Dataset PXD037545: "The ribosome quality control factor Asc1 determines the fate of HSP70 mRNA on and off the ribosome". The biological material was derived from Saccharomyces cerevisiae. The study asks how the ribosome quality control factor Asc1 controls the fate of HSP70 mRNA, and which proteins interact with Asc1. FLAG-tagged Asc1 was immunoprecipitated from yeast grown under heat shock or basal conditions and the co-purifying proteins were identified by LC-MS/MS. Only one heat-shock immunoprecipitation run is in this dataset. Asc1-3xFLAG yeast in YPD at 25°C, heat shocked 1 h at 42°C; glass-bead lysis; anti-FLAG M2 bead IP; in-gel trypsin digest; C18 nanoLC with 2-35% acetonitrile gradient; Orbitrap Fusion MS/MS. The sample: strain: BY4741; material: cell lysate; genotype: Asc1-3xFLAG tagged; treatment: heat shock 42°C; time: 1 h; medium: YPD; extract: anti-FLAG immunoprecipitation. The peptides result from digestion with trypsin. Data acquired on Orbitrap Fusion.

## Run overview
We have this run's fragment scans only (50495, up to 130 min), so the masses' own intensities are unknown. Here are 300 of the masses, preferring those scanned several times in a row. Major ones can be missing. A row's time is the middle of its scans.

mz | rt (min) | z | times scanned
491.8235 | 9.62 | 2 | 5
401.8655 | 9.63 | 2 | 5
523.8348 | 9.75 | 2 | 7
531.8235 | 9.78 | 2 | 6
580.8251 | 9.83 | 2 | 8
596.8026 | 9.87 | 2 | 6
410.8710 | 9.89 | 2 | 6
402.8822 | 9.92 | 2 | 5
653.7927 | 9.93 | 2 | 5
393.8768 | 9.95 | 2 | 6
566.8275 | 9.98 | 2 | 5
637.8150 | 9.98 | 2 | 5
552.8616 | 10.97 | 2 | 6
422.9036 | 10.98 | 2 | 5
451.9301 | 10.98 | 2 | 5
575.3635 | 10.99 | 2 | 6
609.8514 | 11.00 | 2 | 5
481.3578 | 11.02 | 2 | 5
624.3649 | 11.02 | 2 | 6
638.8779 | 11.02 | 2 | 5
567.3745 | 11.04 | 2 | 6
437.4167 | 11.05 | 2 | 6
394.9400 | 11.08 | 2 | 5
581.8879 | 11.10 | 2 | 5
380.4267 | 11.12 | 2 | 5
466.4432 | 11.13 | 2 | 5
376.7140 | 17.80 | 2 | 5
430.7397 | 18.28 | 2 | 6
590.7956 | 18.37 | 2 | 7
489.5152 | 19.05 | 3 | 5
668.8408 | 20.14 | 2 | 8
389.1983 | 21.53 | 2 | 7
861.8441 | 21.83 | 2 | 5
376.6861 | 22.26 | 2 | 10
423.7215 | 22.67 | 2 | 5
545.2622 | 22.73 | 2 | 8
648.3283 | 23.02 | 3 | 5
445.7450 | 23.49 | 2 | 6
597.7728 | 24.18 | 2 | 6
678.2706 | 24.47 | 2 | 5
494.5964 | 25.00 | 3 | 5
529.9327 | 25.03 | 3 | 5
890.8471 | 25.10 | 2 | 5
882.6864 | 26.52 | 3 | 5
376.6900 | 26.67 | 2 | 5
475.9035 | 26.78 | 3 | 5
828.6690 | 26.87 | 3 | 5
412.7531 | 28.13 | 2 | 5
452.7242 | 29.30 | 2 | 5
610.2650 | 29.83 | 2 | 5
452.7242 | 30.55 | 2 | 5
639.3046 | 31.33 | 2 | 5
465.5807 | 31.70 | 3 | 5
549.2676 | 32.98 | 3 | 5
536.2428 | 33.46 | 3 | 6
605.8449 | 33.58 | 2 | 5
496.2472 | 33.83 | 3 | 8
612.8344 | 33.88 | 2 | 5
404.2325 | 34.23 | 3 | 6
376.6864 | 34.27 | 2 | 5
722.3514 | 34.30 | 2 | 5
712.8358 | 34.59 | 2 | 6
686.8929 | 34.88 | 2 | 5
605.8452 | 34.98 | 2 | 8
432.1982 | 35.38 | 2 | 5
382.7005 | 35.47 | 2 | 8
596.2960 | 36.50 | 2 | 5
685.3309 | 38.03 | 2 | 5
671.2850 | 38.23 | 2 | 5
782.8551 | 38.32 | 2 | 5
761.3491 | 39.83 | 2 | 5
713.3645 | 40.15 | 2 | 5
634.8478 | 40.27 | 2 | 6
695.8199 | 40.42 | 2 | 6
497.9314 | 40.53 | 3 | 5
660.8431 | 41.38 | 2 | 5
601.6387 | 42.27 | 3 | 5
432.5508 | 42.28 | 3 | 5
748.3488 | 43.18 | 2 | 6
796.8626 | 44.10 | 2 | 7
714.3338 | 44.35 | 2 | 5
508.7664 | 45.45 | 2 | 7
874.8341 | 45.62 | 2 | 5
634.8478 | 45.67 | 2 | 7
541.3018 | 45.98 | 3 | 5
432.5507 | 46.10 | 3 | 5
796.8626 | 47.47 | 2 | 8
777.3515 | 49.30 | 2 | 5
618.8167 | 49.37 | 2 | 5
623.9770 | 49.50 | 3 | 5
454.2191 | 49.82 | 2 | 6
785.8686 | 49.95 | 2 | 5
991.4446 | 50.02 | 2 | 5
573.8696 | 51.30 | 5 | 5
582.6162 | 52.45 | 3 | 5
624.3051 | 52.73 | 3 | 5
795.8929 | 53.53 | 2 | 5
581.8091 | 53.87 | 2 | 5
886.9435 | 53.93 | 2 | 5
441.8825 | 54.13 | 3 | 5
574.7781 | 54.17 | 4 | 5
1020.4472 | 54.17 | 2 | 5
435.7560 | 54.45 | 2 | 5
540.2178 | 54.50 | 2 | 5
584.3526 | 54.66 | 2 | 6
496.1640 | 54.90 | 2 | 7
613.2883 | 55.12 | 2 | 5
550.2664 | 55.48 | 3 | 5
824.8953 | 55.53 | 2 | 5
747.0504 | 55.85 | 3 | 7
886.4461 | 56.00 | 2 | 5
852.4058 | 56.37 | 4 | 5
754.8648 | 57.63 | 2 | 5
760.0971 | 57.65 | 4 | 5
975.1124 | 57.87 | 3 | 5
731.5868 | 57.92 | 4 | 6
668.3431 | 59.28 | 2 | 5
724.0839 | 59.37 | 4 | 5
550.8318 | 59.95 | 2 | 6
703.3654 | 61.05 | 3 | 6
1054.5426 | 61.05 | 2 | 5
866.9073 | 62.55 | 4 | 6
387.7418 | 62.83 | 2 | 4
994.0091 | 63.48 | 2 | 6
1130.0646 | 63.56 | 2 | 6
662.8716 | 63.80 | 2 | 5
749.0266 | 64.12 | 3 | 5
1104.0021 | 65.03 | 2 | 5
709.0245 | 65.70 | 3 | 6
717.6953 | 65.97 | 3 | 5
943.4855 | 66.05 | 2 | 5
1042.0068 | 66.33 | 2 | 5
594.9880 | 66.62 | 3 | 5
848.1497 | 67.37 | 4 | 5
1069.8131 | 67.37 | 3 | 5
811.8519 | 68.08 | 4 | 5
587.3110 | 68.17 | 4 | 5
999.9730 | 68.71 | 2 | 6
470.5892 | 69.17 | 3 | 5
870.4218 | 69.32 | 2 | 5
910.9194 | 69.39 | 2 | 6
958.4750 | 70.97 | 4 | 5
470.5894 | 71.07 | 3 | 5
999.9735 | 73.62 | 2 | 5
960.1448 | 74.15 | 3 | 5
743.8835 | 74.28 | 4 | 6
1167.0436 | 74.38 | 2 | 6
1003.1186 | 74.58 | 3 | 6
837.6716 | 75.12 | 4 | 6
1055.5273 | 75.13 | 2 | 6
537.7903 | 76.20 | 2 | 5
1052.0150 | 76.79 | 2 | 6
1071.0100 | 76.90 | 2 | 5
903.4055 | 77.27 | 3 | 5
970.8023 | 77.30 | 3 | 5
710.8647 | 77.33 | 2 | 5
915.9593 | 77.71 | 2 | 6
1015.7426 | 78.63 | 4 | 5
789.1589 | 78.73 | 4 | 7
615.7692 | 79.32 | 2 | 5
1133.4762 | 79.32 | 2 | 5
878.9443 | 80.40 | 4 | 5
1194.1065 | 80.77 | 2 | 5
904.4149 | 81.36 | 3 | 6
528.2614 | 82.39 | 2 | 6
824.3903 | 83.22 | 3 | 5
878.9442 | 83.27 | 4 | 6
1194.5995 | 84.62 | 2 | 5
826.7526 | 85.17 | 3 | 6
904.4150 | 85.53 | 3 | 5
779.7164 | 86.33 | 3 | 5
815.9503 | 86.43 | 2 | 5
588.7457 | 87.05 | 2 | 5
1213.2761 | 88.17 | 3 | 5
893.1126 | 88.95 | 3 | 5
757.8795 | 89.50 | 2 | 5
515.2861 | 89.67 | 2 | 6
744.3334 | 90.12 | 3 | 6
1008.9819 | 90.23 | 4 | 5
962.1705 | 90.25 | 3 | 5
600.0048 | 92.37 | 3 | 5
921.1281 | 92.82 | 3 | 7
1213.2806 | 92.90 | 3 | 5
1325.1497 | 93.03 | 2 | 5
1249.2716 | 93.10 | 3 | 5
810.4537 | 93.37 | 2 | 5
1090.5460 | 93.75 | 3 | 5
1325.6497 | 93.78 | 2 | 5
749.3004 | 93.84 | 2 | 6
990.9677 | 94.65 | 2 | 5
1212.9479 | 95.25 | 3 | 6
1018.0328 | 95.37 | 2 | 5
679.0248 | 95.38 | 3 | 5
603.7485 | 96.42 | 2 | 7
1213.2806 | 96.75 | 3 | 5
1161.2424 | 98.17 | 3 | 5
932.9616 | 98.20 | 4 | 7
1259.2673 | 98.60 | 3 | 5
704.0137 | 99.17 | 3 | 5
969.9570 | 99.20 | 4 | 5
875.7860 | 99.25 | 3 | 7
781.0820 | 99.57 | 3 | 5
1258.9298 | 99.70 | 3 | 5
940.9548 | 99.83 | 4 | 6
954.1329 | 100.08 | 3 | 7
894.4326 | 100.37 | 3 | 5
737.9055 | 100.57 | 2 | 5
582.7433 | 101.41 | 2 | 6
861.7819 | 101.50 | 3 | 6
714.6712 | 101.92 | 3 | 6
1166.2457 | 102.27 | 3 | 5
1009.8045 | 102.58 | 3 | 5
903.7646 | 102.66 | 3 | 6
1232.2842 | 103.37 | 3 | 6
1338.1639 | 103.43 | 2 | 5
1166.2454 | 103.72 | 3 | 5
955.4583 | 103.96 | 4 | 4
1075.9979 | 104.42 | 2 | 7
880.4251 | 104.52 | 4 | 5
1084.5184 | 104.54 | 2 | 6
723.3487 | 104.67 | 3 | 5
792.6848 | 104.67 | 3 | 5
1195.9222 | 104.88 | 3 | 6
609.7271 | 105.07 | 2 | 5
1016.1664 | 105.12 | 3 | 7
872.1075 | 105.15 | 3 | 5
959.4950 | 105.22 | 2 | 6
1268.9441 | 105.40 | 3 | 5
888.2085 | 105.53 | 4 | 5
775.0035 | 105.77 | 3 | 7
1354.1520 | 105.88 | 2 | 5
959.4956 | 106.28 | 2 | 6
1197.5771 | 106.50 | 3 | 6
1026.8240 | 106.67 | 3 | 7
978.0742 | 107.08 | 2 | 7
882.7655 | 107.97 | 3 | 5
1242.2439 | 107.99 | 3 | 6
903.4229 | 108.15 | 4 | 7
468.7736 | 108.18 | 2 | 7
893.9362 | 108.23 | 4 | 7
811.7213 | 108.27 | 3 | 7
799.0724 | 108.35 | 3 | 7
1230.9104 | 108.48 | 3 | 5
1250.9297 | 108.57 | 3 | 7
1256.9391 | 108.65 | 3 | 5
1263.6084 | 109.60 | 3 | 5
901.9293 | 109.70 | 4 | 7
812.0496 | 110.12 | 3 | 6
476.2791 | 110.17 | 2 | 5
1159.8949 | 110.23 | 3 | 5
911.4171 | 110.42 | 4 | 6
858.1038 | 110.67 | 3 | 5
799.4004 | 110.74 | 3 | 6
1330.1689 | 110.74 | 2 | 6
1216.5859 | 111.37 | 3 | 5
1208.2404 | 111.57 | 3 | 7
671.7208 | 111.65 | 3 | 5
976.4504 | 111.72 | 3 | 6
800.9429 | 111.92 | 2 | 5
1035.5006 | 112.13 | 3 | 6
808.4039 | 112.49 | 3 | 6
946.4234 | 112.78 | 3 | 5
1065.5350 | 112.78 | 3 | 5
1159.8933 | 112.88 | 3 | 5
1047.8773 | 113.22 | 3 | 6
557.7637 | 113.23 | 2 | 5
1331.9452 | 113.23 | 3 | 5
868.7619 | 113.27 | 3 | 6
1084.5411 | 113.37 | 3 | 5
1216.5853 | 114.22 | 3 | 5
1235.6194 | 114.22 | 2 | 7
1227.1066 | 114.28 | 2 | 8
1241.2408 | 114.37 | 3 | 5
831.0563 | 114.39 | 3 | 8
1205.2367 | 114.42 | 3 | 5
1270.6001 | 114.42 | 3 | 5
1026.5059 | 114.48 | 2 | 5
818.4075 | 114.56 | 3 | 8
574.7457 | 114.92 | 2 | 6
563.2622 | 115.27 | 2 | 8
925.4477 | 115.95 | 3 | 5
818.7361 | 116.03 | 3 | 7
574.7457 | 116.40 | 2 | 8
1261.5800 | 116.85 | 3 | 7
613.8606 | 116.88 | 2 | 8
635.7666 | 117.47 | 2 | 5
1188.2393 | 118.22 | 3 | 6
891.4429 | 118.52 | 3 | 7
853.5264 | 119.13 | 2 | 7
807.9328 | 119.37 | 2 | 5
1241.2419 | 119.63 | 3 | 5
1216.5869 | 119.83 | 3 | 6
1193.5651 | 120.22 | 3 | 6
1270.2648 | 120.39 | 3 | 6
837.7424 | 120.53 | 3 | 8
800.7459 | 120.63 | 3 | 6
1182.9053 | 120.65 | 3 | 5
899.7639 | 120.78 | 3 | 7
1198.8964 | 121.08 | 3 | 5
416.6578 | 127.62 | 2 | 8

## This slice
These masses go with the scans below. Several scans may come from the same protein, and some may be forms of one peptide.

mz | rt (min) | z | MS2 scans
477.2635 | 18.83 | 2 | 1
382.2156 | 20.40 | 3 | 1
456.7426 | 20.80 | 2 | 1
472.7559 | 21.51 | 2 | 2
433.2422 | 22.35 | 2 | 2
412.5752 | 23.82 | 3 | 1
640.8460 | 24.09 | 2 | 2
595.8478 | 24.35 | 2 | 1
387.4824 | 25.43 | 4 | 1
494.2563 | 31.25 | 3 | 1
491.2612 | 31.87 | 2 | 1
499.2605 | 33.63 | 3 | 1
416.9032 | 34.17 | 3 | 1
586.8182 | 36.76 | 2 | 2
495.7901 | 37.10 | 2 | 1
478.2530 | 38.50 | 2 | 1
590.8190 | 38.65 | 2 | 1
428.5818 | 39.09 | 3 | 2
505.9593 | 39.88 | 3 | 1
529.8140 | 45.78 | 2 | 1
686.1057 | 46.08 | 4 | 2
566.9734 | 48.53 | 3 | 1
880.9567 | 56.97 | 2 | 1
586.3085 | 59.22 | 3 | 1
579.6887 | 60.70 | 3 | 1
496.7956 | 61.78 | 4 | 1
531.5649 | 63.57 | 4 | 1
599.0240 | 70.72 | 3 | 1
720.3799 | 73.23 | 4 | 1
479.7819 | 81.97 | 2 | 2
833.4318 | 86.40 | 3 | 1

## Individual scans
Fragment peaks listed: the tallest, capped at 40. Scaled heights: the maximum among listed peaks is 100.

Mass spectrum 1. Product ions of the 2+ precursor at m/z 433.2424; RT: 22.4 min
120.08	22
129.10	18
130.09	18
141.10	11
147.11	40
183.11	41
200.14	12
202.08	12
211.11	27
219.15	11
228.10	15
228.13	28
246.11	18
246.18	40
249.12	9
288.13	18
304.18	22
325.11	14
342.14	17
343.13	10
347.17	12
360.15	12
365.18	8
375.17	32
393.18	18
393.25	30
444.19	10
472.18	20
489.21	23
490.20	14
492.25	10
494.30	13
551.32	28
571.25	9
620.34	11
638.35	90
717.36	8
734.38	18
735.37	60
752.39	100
Plausible peptides:
- INSGTFVK [firm]
Source protein: Large ribosomal subunit protein uL30A (RPL7A, P05737) (or a close relative)
Assignments:
* 752.39 = y7
* 638.35 = y6
* 735.37 = y7-NH3
* 147.11 = y1
* 246.18 = y2
* 393.25 = y3
* 228.13 = b2
* 551.32 = y5
* 211.11 = b2-NH3
* 120.08 = imm(F)
* 246.11 = int SGT
* 129.10 = y1-H2O
* 393.18 = int SGTF
* 734.38 = y7-H2O
* 130.09 = y1-NH3
* 228.10 = int SGT-H2O
* 494.30 = y4
* 202.08 = int NS
* 360.15 = int NSGT
* 200.14 = a2
* 620.34 = y6-H2O
* 249.12 = int TF

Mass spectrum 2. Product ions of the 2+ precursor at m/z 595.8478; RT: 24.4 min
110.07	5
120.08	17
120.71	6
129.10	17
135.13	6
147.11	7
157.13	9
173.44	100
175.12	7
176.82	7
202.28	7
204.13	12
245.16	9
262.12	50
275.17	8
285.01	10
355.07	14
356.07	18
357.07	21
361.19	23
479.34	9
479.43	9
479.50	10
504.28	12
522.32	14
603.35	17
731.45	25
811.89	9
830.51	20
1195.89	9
Plausible peptides:
- FNVVKVSAAAGK [firm]
Source protein: Small ribosomal subunit protein uS17A (RPS11A, P0CX47)
Assignments:
* 262.12 = b2
* 731.45 = y8
* 361.19 = b3
* 830.51 = y9
* 603.35 = y7
* 120.08 = imm(F)
* 129.10 = y1-H2O
* 522.32 = y11(2+)
* 504.28 = y6
* 204.13 = y2
* 275.17 = y3
* 147.11 = y1

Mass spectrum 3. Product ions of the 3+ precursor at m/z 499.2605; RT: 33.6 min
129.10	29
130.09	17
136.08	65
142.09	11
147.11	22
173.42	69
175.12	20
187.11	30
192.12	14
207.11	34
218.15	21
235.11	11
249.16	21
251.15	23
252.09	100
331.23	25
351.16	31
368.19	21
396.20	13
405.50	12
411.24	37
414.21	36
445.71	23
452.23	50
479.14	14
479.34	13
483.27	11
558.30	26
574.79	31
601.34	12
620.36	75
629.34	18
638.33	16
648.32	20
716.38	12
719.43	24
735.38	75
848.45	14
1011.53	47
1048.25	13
Plausible peptides:
- AYLHYIPK[Carboxymethyl]YNR [fair]
Source protein: Small ribosomal subunit protein uS17A (RPS11A, P0CX47), if the peptide is right
Assignments:
* 735.38 = y5
* 136.08 = imm(Y)
* 452.23 = y3
* 1011.53 = y7
* 414.21 = int YLH
* 207.11 = a2
* 574.79 = y8(2+)
* 368.19 = y5(2+)
* 648.32 = b5
* 175.12 = y1
* 638.33 = y4
* 848.45 = y6
* 235.11 = b2

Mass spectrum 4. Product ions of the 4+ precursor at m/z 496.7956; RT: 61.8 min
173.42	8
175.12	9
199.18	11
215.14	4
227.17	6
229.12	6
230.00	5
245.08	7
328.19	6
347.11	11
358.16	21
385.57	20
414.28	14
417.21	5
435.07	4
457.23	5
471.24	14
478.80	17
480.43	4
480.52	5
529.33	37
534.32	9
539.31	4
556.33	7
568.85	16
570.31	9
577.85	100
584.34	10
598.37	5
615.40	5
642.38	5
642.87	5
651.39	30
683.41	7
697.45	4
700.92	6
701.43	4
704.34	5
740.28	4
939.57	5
Plausible peptides:
- ILEDLVFPTEIVGKRVR [firm]
Source protein: Small ribosomal subunit protein eS7A (RPS7A, P26786)
Assignments:
* 577.85 = y10(2+)
* 529.33 = y9(2+)
* 651.39 = y11(2+)
* 358.16 = int LED
* 385.57 = y10(3+)
* 478.80 = y8(2+)
* 568.85 = y10-H2O(2+)
* 471.24 = b4
* 414.28 = y7(2+)
* 199.18 = a2
* 175.12 = y1
* 245.08 = int ED
* 227.17 = b2
* 229.12 = int DL
* 328.19 = int DLV
* 700.92 = y12(2+)
* 457.23 = int EDLV
* 939.57 = y8-NH3
* 642.38 = y11-H2O(2+)
* 642.87 = y11-NH3(2+)
* 598.37 = y5-NH3
* 615.40 = y5
* 697.45 = y6-NH3

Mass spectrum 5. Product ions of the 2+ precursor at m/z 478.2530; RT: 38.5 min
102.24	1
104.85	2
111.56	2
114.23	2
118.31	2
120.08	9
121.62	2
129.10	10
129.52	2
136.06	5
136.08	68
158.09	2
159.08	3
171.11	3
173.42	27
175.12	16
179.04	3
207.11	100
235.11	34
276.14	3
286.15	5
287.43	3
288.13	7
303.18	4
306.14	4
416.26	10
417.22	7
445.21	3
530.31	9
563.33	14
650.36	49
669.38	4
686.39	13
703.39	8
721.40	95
Plausible peptides:
- AYASFLQR [firm]
Source protein: Small ribosomal subunit protein eS19B (RPS19B, P07281) (or a close relative)
Assignments:
* 207.11 = a2
* 721.40 = y6
* 136.08 = imm(Y)
* 650.36 = y5
* 235.11 = b2
* 175.12 = y1
* 563.33 = y4
* 416.26 = y3
* 120.08 = imm(F)
* 703.39 = y6-H2O
* 288.13 = b3-H2O
* 286.15 = y2-NH3
* 306.14 = b3
* 303.18 = y2
* 159.08 = int AS
* 158.09 = y1-NH3

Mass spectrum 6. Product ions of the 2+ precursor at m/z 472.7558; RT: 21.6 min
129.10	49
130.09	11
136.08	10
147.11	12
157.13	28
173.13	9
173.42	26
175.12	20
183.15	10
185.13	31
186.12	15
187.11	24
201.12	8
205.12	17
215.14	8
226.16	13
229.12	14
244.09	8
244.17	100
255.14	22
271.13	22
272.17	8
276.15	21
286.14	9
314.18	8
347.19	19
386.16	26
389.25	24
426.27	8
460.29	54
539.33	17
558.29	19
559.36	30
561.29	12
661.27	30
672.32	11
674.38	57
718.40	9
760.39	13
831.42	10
Plausible peptides:
- [Formyl]-EIDVAGGKK [good]
Source protein: Small ribosomal subunit protein eS7A (RPS7A, P26786)
Assignments:
* 674.38 = y7
* 460.29 = y5
* 129.10 = y1-H2O
* 559.36 = y6
* 386.16 = b3
* 389.25 = y4
* 271.13 = b2
* 147.11 = y1
* 130.09 = y1-NH3
* 286.14 = int DVA
* 314.18 = int AGGK

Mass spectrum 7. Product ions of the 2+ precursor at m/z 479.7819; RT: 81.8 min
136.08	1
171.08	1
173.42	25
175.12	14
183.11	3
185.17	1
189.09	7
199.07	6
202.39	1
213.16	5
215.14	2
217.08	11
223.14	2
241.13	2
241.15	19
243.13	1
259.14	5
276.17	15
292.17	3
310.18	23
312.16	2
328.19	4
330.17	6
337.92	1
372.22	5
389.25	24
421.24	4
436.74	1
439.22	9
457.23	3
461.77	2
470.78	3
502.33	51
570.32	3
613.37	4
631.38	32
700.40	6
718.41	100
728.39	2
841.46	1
Plausible peptides:
- VVEELLTR [firm]
Source protein: Scy_1426 protein (SCY_1426, A7A2D1)
Assignments:
* 502.33 = y4
* 631.38 = y5
* 389.25 = y3
* 310.18 = b3-H2O
* 276.17 = y2
* 175.12 = y1
* 439.22 = b4-H2O
* 259.14 = y2-NH3
* 372.22 = y3-NH3
* 613.37 = y5-H2O
* 421.24 = y7-H2O(2+)
* 328.19 = b3
* 457.23 = b4
* 470.78 = precursor-H2O(2+)
* 215.14 = int LT
* 243.13 = int EL

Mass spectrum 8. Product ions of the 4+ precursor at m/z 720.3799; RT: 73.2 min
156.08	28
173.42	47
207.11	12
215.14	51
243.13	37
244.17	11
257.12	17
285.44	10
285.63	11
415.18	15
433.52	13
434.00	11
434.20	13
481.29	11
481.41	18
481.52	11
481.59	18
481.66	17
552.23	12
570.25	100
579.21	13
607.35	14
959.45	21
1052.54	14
Plausible peptides:
- LESFQAVYNKLTGKQIVFEIPSETH [good]
Source protein: Small ribosomal subunit protein eS7A (RPS7A, P26786)
Assignments:
* 570.25 = y5
* 215.14 = a2
* 243.13 = b2
* 156.08 = y1
* 959.45 = y8
* 257.12 = y2
* 415.18 = int PSET
* 434.20 = int SFQA
* 285.63 = y5(2+)

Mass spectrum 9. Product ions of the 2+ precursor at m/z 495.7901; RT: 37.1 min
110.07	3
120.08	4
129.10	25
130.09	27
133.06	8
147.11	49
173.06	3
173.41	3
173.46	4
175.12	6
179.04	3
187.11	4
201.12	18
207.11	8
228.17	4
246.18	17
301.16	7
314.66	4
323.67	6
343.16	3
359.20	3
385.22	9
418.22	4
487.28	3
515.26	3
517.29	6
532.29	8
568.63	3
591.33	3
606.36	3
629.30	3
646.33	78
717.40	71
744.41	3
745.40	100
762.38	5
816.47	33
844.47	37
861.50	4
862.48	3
Plausible peptides:
- [Formyl]-TVRFNVVK [fair]
- T[Formyl]VRFNVVK [speculative]
The site of the modification is ambiguous.
Source protein: Small ribosomal subunit protein uS17A (RPS11A, P0CX47), if the peptide is right
Assignments (first sequence):
* 745.40 = b6
* 646.33 = b5
* 717.40 = a6
* 147.11 = y1
* 844.47 = b7
* 816.47 = a7
* 130.09 = y1-NH3
* 129.10 = y1-H2O
* 201.12 = a2
* 246.18 = y2
* 385.22 = b3
* 532.29 = b4
* 323.67 = b5(2+)
* 517.29 = int VRFN
* 120.08 = imm(F)
* 418.22 = int RFN
* 228.17 = y2-H2O
* 314.66 = b5-H2O(2+)
* 606.36 = y5
* 515.26 = b4-NH3
* 629.30 = b5-NH3
* 487.28 = precursor-NH3(2+)

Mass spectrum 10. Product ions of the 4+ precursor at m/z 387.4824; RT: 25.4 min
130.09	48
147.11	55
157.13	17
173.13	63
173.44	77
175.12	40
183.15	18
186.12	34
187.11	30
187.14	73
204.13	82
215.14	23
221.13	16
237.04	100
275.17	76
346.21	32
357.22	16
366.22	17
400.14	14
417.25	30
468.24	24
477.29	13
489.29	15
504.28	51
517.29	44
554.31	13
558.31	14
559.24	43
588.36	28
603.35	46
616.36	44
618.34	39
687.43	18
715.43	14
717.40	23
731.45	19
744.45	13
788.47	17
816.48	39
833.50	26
Against scan 2, the neutral mass is about 356.22 Da heavier. Shared peaks include that scan's y1, y2, y3, y6, y7 and y8. Moved by the same mass: scan 2's b2 to 618.34 (b5 here), b3 to 717.40 (b6 here).
Plausible peptides:
- TVRFNVVKVSAAAGK [firm]
Source protein: Small ribosomal subunit protein uS17A (RPS11A, P0CX47)
Assignments:
* 204.13 = y2
* 275.17 = y3
* 173.13 = a2
* 147.11 = y1
* 504.28 = y6
* 130.09 = y1-NH3
* 603.35 = y7
* 517.29 = int VRFN
* 816.48 = b7
* 618.34 = b5
* 186.12 = y2-H2O
* 346.21 = y4
* 417.25 = y5
* 187.11 = y2-NH3
* 717.40 = b6
* 731.45 = y8
* 366.22 = y8(2+)
* 788.47 = a7
* 357.22 = b3

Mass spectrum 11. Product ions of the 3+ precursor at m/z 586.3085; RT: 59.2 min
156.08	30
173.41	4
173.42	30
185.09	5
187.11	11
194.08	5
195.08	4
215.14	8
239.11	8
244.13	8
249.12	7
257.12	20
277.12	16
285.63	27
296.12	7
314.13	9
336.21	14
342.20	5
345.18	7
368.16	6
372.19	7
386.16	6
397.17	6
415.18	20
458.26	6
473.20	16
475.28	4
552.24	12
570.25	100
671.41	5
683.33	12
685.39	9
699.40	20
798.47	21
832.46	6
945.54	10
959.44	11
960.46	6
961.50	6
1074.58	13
Compared with scan 8, the neutral mass is about 1121.59 Da lighter. Shared peaks include that scan's y1, y2, y5, y5(2+) and y8.
Plausible peptides:
- LTGK[Carboxymethyl]QIVFEIPSETH [fair]
Source protein: Small ribosomal subunit protein eS7A (RPS7A, P26786), if the peptide is right
Assignments:
* 570.25 = y5
* 156.08 = y1
* 285.63 = y5(2+)
* 798.47 = b7
* 415.18 = int PSET
* 257.12 = y2
* 699.40 = b6
* 277.12 = int FE
* 473.20 = y4
* 1074.58 = b9
* 683.33 = y6
* 552.24 = y5-H2O
* 959.44 = y8
* 945.54 = b8
* 314.13 = int PSE
* 244.13 = int GK[Carboxymethyl]
* 215.14 = b2
* 239.11 = y2-H2O
* 296.12 = int PSE-H2O
* 345.18 = int TGK[Carboxymethyl]
* 249.12 = int FE-CO
* 386.16 = y3
* 368.16 = y3-H2O
* 458.26 = b4
* 185.09 = int PS
* 671.41 = a6

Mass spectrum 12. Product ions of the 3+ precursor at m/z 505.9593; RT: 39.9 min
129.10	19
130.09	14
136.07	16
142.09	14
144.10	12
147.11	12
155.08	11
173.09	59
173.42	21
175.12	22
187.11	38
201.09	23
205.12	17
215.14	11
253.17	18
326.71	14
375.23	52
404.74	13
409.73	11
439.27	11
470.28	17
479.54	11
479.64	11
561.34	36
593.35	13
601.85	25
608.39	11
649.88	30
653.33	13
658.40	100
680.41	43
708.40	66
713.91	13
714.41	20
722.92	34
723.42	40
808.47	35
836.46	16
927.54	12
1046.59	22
Plausible peptides:
- AELRPLQFK[Carboxymethyl]SIR [fair]
Source protein: Small ribosomal subunit protein eS7A (RPS7A, P26786), if the peptide is right
Assignments:
* 658.40 = y10(2+)
* 708.40 = y5
* 173.09 = a2
* 375.23 = y3
* 680.41 = b6
* 723.42 = y11(2+)+i
* 561.34 = y4
* 808.47 = b7
* 722.92 = y11(2+)
* 649.88 = y10-NH3(2+)
* 601.85 = y9(2+)
* 201.09 = b2
* 175.12 = y1
* 1046.59 = y8
* 714.41 = y11-NH3(2+)
* 470.28 = b4
* 836.46 = y6
* 404.74 = b7(2+)
* 713.91 = y11-H2O(2+)
* 593.35 = y9-NH3(2+)
* 439.27 = y10(3+)
* 409.73 = y6-H2O(2+)

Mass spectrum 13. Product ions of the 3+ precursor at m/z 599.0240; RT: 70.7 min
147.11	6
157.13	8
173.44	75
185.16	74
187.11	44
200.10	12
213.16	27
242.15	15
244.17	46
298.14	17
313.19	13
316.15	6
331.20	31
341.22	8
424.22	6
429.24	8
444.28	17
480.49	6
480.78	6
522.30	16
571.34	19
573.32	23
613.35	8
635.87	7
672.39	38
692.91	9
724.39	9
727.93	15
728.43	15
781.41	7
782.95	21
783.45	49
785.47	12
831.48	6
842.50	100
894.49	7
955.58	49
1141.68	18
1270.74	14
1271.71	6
Plausible peptides:
- VLQALEK[Carboxymethyl]IGIVEISPK [fair]
Source protein: Small ribosomal subunit protein eS19B (RPS19B, P07281) (or a close relative), if the peptide is right
Assignments:
* 842.50 = y8
* 185.16 = a2
* 783.45 = y14-NH3(2+)
* 955.58 = y9
* 244.17 = y2
* 672.39 = y6
* 331.20 = y3
* 213.16 = b2
* 573.32 = y5
* 782.95 = y14-H2O(2+)
* 571.34 = y10(2+)
* 1141.68 = y10
* 444.28 = y4
* 298.14 = int EK[Carboxymethyl]-H2O
* 728.43 = y13(2+)+i
* 727.93 = y13(2+)
* 242.15 = int LQ
* 313.19 = y3-H2O
* 200.10 = int QA
* 785.47 = y7
* 429.24 = int LEK[Carboxymethyl]
* 341.22 = b3
* 635.87 = y11(2+)
* 316.15 = int EK[Carboxymethyl]
* 147.11 = y1

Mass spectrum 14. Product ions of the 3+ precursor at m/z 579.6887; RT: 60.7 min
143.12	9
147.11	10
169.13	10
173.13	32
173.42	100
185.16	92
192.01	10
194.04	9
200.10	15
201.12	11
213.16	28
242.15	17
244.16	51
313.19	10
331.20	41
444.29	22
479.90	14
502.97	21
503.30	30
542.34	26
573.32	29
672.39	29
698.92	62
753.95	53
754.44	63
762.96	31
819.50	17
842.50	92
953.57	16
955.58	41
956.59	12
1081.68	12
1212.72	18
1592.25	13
Plausible peptides:
- VLQALEKIGIVEISPK [firm]
Source protein: Small ribosomal subunit protein eS19B (RPS19B, P07281) (or a close relative)
Assignments:
* 185.16 = a2
* 842.50 = y8
* 754.44 = y14-NH3(2+)
* 698.92 = y13(2+)
* 753.95 = y14-H2O(2+)
* 244.16 = y2
* 955.58 = y9
* 331.20 = y3
* 173.13 = int IS-CO
* 762.96 = y14(2+)
* 573.32 = y5
* 672.39 = y6
* 213.16 = b2
* 542.34 = y10(2+)
* 444.29 = y4
* 1212.72 = y11
* 242.15 = int LQ
* 819.50 = y15(2+)
* 200.10 = int QA
* 201.12 = int IS
* 313.19 = y3-H2O
* 147.11 = y1

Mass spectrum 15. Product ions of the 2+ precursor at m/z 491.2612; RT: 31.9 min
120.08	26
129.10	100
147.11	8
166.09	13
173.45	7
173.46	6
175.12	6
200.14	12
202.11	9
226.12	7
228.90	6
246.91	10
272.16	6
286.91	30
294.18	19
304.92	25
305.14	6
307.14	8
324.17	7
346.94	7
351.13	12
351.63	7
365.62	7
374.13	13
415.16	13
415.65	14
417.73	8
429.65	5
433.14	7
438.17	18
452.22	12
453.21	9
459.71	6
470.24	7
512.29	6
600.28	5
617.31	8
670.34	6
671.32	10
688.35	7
Plausible peptides:
- [Formyl]-ANKQFAKF [good]
Source protein: Small ribosomal subunit protein uS17A (RPS11A, P0CX47)
Assignments:
* 120.08 = imm(F)
* 294.18 = y2
* 166.09 = y1
* 452.22 = b4-H2O
* 671.32 = b6-NH3
* 453.21 = b4-NH3
* 617.31 = b5
* 324.17 = b3-H2O
* 688.35 = b6
* 470.24 = b4
* 670.34 = b6-H2O
* 512.29 = y4
* 600.28 = b5-NH3

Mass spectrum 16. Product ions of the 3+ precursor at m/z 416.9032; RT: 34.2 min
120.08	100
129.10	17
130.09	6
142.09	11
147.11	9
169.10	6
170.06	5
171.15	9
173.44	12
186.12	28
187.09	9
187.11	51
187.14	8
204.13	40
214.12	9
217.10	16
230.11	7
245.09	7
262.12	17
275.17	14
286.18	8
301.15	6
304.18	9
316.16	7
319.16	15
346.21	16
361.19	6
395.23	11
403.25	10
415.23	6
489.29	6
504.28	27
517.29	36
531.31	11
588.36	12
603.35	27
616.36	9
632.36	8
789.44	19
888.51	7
Relative to scan 2, the neutral mass is about 58.01 Da heavier. Recurring here: scan 2's b2, b3, y1, y2, y3, y6 and y7. Moved by the same mass: scan 2's y8 to 789.44, y9 to 888.51.
Plausible peptides:
- FNVVK[Carboxymethyl]VSAAAGK [fair]
Source protein: Small ribosomal subunit protein uS17A (RPS11A, P0CX47), if the peptide is right
Assignments:
* 120.08 = imm(F)
* 187.11 = y2-NH3
* 204.13 = y2
* 186.12 = y2-H2O
* 603.35 = y7
* 504.28 = y6
* 789.44 = y8
* 262.12 = b2
* 129.10 = y1-H2O
* 346.21 = y4
* 275.17 = y3
* 395.23 = y8(2+)
* 214.12 = int NV
* 147.11 = y1
* 286.18 = int VK[Carboxymethyl]
* 245.09 = b2-NH3
* 888.51 = y9
* 230.11 = int SAA
* 301.15 = int SAAA
* 130.09 = y1-NH3
* 361.19 = b3

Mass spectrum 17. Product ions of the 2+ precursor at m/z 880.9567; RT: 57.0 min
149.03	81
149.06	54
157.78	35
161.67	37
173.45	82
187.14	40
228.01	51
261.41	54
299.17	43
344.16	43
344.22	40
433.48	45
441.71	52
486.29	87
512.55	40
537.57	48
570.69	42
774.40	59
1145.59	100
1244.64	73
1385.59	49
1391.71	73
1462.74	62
Plausible peptides:
- VAQAFVELENSSPELK [good]
Source protein: Small ribosomal subunit protein eS7A (RPS7A, P26786)
Assignments:
* 1145.59 = y10
* 486.29 = y4
* 1244.64 = y11
* 1391.71 = y12
* 1462.74 = y13
* 774.40 = y7
* 299.17 = b3

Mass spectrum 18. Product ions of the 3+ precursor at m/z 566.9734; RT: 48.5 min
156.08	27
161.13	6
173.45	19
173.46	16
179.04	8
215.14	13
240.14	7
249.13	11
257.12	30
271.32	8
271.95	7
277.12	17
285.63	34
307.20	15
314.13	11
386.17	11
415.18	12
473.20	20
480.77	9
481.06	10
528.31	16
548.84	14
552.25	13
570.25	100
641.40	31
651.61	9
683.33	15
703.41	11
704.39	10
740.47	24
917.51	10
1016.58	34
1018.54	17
Compared with scan 8, the neutral mass is about 1179.59 Da lighter. Shared peaks include scan 8's y1, y2, y5 and y5(2+).
Plausible peptides:
- LTGKQIVFEIPSETH [firm]
Source protein: Small ribosomal subunit protein eS7A (RPS7A, P26786)
Assignments:
* 570.25 = y5
* 285.63 = y5(2+)
* 1016.58 = b9
* 641.40 = b6
* 257.12 = y2
* 156.08 = y1
* 740.47 = b7
* 473.20 = y4
* 277.12 = int FE
* 528.31 = b5
* 683.33 = y6
* 552.25 = y5-H2O
* 215.14 = b2
* 415.18 = int PSET
* 314.13 = int PSE
* 386.17 = y3

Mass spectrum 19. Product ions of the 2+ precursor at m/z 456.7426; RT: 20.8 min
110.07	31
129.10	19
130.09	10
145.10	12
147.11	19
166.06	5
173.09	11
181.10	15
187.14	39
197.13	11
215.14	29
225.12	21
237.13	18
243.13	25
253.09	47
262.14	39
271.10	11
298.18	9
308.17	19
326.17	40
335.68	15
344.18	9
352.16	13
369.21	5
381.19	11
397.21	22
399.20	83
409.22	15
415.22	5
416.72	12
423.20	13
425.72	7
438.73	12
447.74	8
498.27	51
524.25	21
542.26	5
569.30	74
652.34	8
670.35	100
Plausible peptides:
- [Formyl]-TLTAVHDK [good]
Source protein: Small ribosomal subunit protein eS7A (RPS7A, P26786) (or a close relative)
Assignments:
* 670.35 = y6
* 399.20 = y3
* 569.30 = y5
* 498.27 = y4
* 253.09 = int HD
* 262.14 = y2
* 110.07 = imm(H)
* 215.14 = a2
* 243.13 = b2
* 397.21 = b4-H2O
* 225.12 = b2-H2O
* 129.10 = y1-H2O
* 308.17 = int AVH
* 147.11 = y1
* 237.13 = int VH
* 335.68 = y6(2+)
* 409.22 = int TAVH
* 352.16 = int VHD
* 423.20 = int AVHD
* 145.10 = int TA-CO
* 173.09 = int TA
* 381.19 = y3-H2O
* 130.09 = y1-NH3
* 344.18 = b3
* 447.74 = precursor-H2O(2+)
* 652.34 = y6-H2O
* 415.22 = b4

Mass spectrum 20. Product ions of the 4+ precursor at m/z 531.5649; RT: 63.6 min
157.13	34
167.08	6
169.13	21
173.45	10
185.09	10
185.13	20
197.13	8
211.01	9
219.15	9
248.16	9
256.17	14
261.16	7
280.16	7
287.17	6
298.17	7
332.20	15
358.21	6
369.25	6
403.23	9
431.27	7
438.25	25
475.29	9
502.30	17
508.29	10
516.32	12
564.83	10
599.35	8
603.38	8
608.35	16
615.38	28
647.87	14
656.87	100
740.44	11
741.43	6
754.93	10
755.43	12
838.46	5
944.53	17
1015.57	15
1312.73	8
Plausible peptides:
- ALAIFVPVPSLAGFHKVQTK [firm]
Source protein: Small ribosomal subunit protein eS7A (RPS7A, P26786)
Assignments:
* 656.87 = y12(2+)
* 157.13 = a2
* 615.38 = b6
* 438.25 = y12(3+)
* 169.13 = int VP-CO
* 185.13 = b2
* 944.53 = y8
* 608.35 = y11(2+)
* 1015.57 = y9
* 332.20 = int AIF
* 256.17 = b3
* 647.87 = y12-H2O(2+)
* 755.43 = y14(2+)+i
* 516.32 = b5
* 740.44 = y6
* 754.93 = y14(2+)
* 564.83 = y10(2+)
* 185.09 = int PS
* 508.29 = y9(2+)
* 475.29 = y4
* 248.16 = y2
* 197.13 = int VP
* 603.38 = y5
* 1312.73 = y12
* 298.17 = int PSL
* 280.16 = int PSL-H2O
* 431.27 = int AIFV
* 261.16 = int IF
* 167.08 = int PS-H2O
* 358.21 = y3-H2O

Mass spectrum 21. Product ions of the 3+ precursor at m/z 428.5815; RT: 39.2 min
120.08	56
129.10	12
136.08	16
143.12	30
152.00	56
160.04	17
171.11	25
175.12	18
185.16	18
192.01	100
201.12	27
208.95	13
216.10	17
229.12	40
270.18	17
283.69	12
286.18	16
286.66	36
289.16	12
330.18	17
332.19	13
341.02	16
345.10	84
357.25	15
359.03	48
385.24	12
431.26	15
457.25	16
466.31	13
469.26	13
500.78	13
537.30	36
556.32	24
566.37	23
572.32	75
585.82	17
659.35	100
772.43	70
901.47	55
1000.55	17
Plausible peptides:
- IGIVEISPK[Carboxymethyl]GGR [fair]
Source protein: Small ribosomal subunit protein eS19B (RPS19B, P07281) (or a close relative), if the peptide is right
Assignments:
* 659.35 = y6
* 572.32 = y5
* 772.43 = y7
* 901.47 = y8
* 286.66 = y5(2+)
* 143.12 = a2
* 171.11 = b2
* 175.12 = y1
* 585.82 = y11(2+)
* 330.18 = y6(2+)
* 270.18 = int GIV
* 1000.55 = y9
* 457.25 = y4-H2O
* 500.78 = y9(2+)
* 289.16 = y3

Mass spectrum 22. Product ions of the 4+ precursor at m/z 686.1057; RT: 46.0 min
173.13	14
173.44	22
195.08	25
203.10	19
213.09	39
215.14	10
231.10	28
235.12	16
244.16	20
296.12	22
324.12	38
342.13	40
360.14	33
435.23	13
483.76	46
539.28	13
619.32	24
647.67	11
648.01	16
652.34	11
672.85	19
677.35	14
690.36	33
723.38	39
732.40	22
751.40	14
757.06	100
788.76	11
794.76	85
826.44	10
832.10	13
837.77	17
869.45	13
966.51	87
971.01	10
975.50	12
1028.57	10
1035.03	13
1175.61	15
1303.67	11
Plausible peptides:
- [Acetyl]-STELTVQSERAFQKQPHIFNNPK [firm]
Source protein: Small ribosomal subunit protein uS17A (RPS11A, P0CX47)
Assignments:
* 757.06 = y19(3+)
* 966.51 = y8
* 794.76 = y20(3+)
* 483.76 = y8(2+)
* 342.13 = b3-H2O
* 213.09 = b2-H2O
* 723.38 = y18(3+)
* 690.36 = y17(3+)
* 360.14 = b3
* 231.10 = b2
* 619.32 = y5
* 732.40 = y6
* 244.16 = y2
* 203.10 = a2
* 837.77 = y21(3+)
* 235.12 = int PH
* 648.01 = y16(3+)+i
* 1035.03 = y17(2+)
* 539.28 = y9-NH3(2+)
* 435.23 = y7(2+)
* 869.45 = y7
* 647.67 = y16(3+)
* 215.14 = int LT
* 971.01 = y16(2+)

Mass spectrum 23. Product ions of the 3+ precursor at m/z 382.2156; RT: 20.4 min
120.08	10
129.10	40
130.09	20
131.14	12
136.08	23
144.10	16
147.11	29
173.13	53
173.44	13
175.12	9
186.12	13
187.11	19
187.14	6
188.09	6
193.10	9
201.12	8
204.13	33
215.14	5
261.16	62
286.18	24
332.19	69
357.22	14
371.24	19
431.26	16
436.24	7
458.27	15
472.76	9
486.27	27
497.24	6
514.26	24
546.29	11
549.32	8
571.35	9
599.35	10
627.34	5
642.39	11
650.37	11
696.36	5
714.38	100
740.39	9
Plausible peptides:
- SIREIDVAGGK [firm]
Source protein: Small ribosomal subunit protein eS7A (RPS7A, P26786)
Assignments:
* 714.38 = b6
* 332.19 = y4
* 261.16 = y3
* 173.13 = a2
* 129.10 = y1-H2O
* 204.13 = y2
* 147.11 = y1
* 486.27 = b4
* 514.26 = int REID
* 130.09 = y1-NH3
* 187.11 = y2-NH3
* 431.26 = y5
* 458.27 = a4
* 357.22 = b3
* 186.12 = y2-H2O
* 546.29 = y6
* 599.35 = b5
* 571.35 = a5
* 472.76 = y9(2+)
* 201.12 = b2
* 696.36 = b6-H2O

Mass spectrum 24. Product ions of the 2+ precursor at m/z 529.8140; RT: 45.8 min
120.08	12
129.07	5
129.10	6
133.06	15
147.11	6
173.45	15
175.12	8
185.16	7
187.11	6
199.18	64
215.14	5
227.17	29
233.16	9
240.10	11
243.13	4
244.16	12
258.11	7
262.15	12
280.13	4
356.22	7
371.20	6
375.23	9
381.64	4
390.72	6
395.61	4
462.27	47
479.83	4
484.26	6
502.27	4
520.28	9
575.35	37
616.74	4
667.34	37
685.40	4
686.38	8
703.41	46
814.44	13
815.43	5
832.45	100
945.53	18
Plausible peptides:
- LLEQLSISR [firm]
Source protein: OTU domain-containing protein 2 (OTU2, P38747)
Assignments:
* 832.45 = y7
* 199.18 = a2
* 462.27 = y4
* 703.41 = y6
* 575.35 = y5
* 227.17 = b2
* 945.53 = y8
* 814.44 = y7-H2O
* 262.15 = y2
* 240.10 = int EQ-H2O
* 375.23 = y3
* 686.38 = y6-NH3
* 175.12 = y1
* 356.22 = b3
* 258.11 = int EQ
* 215.14 = int LE-CO
* 243.13 = int LE
* 685.40 = y6-H2O

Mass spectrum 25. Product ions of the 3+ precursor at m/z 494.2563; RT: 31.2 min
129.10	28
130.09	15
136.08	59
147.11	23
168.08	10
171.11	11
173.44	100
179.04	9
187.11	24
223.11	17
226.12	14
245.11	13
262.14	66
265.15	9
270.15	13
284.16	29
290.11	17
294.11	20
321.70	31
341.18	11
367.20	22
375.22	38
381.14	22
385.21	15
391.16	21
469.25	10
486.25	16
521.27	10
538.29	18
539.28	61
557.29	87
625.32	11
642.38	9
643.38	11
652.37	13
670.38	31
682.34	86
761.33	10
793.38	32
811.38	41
Plausible peptides:
- TPK[Carboxymethyl]TAIEGSYIDK [fair]
Source protein: Small ribosomal subunit protein uS17A (RPS11A, P0CX47), if the peptide is right
Assignments:
* 557.29 = b5
* 682.34 = y6
* 262.14 = y2
* 539.28 = b5-H2O
* 136.08 = imm(Y)
* 811.38 = y7
* 375.22 = y3
* 793.38 = y7-H2O
* 670.38 = b6
* 284.16 = int PK[Carboxymethyl]
* 129.10 = y1-H2O
* 147.11 = y1
* 367.20 = b3-H2O
* 538.29 = y4
* 486.25 = b4
* 130.09 = y1-NH3
* 385.21 = b3
* 652.37 = b6-H2O
* 270.15 = b5-H2O(2+)
* 245.11 = y2-NH3
* 625.32 = y5
* 171.11 = a2

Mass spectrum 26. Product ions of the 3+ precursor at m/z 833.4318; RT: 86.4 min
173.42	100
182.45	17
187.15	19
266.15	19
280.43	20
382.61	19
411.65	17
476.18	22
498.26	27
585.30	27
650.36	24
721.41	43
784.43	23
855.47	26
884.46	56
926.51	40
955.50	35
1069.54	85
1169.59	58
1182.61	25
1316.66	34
Plausible peptides:
- AGVSVRDVAAQDFINAYASFLQR [good]
Source protein: Small ribosomal subunit protein eS19B (RPS19B, P07281)
Assignments:
* 1069.54 = y9
* 1169.59 = b12
* 884.46 = y7
* 926.51 = b10
* 955.50 = y8
* 1316.66 = b13
* 855.47 = b9
* 650.36 = y5
* 784.43 = b8

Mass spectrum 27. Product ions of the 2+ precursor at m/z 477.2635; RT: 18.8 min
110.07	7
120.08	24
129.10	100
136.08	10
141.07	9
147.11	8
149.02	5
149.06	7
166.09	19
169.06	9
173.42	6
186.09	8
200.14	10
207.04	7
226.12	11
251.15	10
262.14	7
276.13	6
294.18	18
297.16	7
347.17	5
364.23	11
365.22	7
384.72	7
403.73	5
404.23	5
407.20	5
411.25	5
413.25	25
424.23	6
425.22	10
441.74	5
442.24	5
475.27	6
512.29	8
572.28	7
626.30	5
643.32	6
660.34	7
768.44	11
Against scan 15, this peptide measures about 28.00 Da lighter. Shared peaks include scan 15's y1, y2 and y4. Moved by the same mass: scan 15's b4 to 442.24, b6 to 660.34.
Plausible peptides:
- ANKQFAKF [firm]
Source protein: Small ribosomal subunit protein uS17A (RPS11A, P0CX47)
Assignments:
* 120.08 = imm(F)
* 166.09 = y1
* 294.18 = y2
* 768.44 = y6
* 425.22 = b4-NH3
* 169.06 = b2-NH3
* 186.09 = b2
* 512.29 = y4
* 297.16 = b3-NH3
* 384.72 = y6(2+)
* 365.22 = y3
* 660.34 = b6
* 572.28 = b5-NH3
* 643.32 = b6-NH3
* 475.27 = int KQFA
* 424.23 = b4-H2O
* 442.24 = b4
* 404.23 = int KQF
* 347.17 = int QFA
* 441.74 = y7(2+)

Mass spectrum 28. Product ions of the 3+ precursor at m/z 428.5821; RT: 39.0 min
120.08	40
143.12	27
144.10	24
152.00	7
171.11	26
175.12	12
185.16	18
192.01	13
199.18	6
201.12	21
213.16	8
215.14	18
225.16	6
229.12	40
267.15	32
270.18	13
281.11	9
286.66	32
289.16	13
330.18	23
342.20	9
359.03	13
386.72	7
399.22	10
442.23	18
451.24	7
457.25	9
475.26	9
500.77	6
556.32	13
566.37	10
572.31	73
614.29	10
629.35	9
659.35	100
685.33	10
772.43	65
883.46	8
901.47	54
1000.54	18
Plausible peptides:
- IGIVEISPK[Carboxymethyl]GGR [fair]
Source protein: Small ribosomal subunit protein eS19B (RPS19B, P07281) (or a close relative), if the peptide is right
Assignments:
* 659.35 = y6
* 572.31 = y5
* 772.43 = y7
* 901.47 = y8
* 229.12 = int VE
* 286.66 = y5(2+)
* 143.12 = a2
* 171.11 = b2
* 330.18 = y6(2+)
* 201.12 = int IS
* 442.23 = y8-H2O(2+)
* 185.16 = int IV-CO
* 1000.54 = y9
* 289.16 = y3
* 270.18 = int GIV
* 175.12 = y1
* 399.22 = int GIVE
* 475.26 = y4
* 457.25 = y4-H2O
* 342.20 = int IVE
* 883.46 = y8-H2O
* 213.16 = int IV
* 451.24 = y8(2+)
* 386.72 = y7(2+)
* 500.77 = y9(2+)

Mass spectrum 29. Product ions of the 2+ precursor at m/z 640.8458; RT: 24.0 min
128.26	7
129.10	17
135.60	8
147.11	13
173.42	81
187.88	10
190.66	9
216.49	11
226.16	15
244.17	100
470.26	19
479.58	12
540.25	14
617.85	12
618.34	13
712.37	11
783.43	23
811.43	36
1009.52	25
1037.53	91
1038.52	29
Plausible peptides:
- SNKAVDPVPEPK [good]
Source protein: Meiotic sister-chromatid recombination protein 3 (MSC3, Q05812)
Assignments:
* 244.17 = y2
* 1037.53 = b10
* 811.43 = b8
* 783.43 = a8
* 470.26 = y4
* 129.10 = y1-H2O
* 226.16 = y2-H2O
* 147.11 = y1
* 712.37 = b7

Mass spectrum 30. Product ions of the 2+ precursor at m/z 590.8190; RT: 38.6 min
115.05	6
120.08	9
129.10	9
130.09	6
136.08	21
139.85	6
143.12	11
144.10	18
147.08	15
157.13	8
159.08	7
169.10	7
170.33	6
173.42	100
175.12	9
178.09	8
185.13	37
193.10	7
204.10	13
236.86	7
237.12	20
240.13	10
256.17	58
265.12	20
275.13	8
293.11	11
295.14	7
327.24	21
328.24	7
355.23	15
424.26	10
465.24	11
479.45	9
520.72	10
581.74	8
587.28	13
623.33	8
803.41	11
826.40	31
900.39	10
Plausible peptides:
- LAAVPAAGPASAGGA [firm]
Source protein: Large ribosomal subunit protein P2A (RPP2A, P05319)
Assignments:
* 256.17 = b3
* 185.13 = b2
* 826.40 = y11
* 327.24 = a4
* 147.08 = y2
* 355.23 = b4
* 204.10 = y3
* 587.28 = y8
* 465.24 = int PAAGPA
* 240.13 = int PAA
* 157.13 = a2
* 275.13 = y4

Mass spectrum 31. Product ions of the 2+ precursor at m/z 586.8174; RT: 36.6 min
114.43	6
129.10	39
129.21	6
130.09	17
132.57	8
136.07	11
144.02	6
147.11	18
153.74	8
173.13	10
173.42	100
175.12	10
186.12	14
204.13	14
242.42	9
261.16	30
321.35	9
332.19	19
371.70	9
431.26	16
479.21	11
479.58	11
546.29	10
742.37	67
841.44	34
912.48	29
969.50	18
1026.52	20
Relative to scan 23, this peptide measures about 28.00 Da heavier. Recurring here: scan 23's y1, y2, y3, y4, y5 and y6. Shifted by that mass: scan 23's b6 to 742.37.
Plausible peptides:
- [Formyl]-SIREIDVAGGK [fair]
- S[Formyl]IREIDVAGGK [speculative]
The site of the modification is ambiguous.
Source protein: Small ribosomal subunit protein eS7A (RPS7A, P26786)
Assignments (first sequence):
* 742.37 = b6
* 129.10 = y1-H2O
* 841.44 = b7
* 261.16 = y3
* 912.48 = b8
* 1026.52 = b10
* 332.19 = y4
* 147.11 = y1
* 969.50 = b9
* 130.09 = y1-NH3
* 431.26 = y5
* 186.12 = y2-H2O
* 204.13 = y2
* 546.29 = y6

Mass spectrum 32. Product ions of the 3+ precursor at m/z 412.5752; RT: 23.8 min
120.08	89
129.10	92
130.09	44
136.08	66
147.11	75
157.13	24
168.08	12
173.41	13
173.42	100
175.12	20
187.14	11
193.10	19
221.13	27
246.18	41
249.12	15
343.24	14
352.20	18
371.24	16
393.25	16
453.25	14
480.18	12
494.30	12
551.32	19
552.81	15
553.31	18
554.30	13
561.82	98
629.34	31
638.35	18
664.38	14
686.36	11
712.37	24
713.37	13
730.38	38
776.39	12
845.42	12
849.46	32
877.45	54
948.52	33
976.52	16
Against scan 1, the neutral mass is about 370.23 Da heavier. The peaks in common include scan 1's y1, y2, y3, y4, y5 and y6.
Plausible peptides:
- LTRINSGTFVK [firm]
Source protein: Large ribosomal subunit protein uL30A (RPL7A, P05737) (or a close relative)
Assignments:
* 561.82 = y10(2+)
* 129.10 = y1-H2O
* 120.08 = imm(F)
* 147.11 = y1
* 130.09 = y1-NH3
* 246.18 = y2
* 551.32 = y5
* 553.31 = y10-NH3(2+)
* 638.35 = y6
* 371.24 = b3
* 393.25 = y3
* 552.81 = y10-H2O(2+)
* 494.30 = y4
* 187.14 = a2

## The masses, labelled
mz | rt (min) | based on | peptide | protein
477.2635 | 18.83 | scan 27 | ANKQFAKF | RPS11A
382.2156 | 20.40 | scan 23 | SIREIDVAGGK | RPS7A
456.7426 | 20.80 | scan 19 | [Formyl]-TLTAVHDK | RPS7A (or a close relative)
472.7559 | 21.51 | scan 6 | [Formyl]-EIDVAGGKK | RPS7A
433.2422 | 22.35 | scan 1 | INSGTFVK | RPL7A (or a close relative)
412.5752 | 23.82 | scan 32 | LTRINSGTFVK | RPL7A (or a close relative)
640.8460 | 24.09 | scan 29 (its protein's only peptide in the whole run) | SNKAVDPVPEPK | MSC3 (rests on one peptide)
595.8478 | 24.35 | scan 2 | FNVVKVSAAAGK | RPS11A
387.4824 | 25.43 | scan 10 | TVRFNVVKVSAAAGK | RPS11A
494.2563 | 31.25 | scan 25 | TPK[Carboxymethyl]TAIEGSYIDK (uncertain) | RPS11A, if the peptide is right
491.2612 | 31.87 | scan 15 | [Formyl]-ANKQFAKF | RPS11A
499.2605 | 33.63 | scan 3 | AYLHYIPK[Carboxymethyl]YNR (uncertain) | RPS11A, if the peptide is right
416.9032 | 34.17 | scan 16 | FNVVK[Carboxymethyl]VSAAAGK (uncertain) | RPS11A, if the peptide is right
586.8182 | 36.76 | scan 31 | [Formyl]-SIREIDVAGGK (site uncertain) | RPS7A
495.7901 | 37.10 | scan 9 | [Formyl]-TVRFNVVK (uncertain) | RPS11A, if the peptide is right
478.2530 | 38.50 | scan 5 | AYASFLQR | RPS19B (or a close relative)
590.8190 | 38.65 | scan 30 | LAAVPAAGPASAGGA | RPP2A
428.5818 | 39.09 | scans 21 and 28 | IGIVEISPK[Carboxymethyl]GGR (uncertain) | RPS19B (or a close relative), if the peptide is right
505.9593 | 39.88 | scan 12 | AELRPLQFK[Carboxymethyl]SIR (uncertain) | RPS7A, if the peptide is right
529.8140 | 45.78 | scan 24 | LLEQLSISR | OTU2
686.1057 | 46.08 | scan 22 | [Acetyl]-STELTVQSERAFQKQPHIFNNPK | RPS11A
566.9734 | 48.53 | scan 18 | LTGKQIVFEIPSETH | RPS7A
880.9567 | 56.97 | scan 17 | VAQAFVELENSSPELK | RPS7A
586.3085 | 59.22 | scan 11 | LTGK[Carboxymethyl]QIVFEIPSETH (uncertain) | RPS7A, if the peptide is right
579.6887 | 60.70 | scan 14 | VLQALEKIGIVEISPK | RPS19B (or a close relative)
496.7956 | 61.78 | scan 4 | ILEDLVFPTEIVGKRVR | RPS7A
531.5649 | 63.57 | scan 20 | ALAIFVPVPSLAGFHKVQTK | RPS7A
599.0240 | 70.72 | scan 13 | VLQALEK[Carboxymethyl]IGIVEISPK (uncertain) | RPS19B (or a close relative), if the peptide is right
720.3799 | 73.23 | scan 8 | LESFQAVYNKLTGKQIVFEIPSETH | RPS7A
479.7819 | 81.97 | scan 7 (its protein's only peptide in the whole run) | VVEELLTR | Scy_1426 protein (A7A2D1) (rests on one peptide)
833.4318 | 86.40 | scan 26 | AGVSVRDVAAQDFINAYASFLQR | RPS19B

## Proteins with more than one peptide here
- Scans 1 and 32: 2 peptides of Large ribosomal subunit protein uL30A (RPL7A, P05737). These scans cover residues 108-118 of its 244 residues. Each could also come from a close relative.
- Scans 2, 10, 15, 22 and 27: 4 peptides of Small ribosomal subunit protein uS17A (RPS11A, P0CX47). These scans cover residues 2-24 and 134-156 of its 156 residues. Scans 3, 9, 16 and 25 may belong here too.
- Scans 4, 6, 8, 17, 18, 19, 20, 23 and 31: 8 peptides of Small ribosomal subunit protein eS7A (RPS7A, P26786). These scans cover residues 20-35, 45-76, 117-141 and 166-190 of its 190 residues. 1 of the peptides could also come from a close relative. Scans 11 and 12 may belong here too.
- Scans 5, 14 and 26: 3 peptides of Small ribosomal subunit protein eS19B (RPS19B, P07281). These scans cover residues 2-24 and 104-119 of its 144 residues. 2 of the peptides could also come from a close relative. Scans 13, 21 and 28 may belong here too.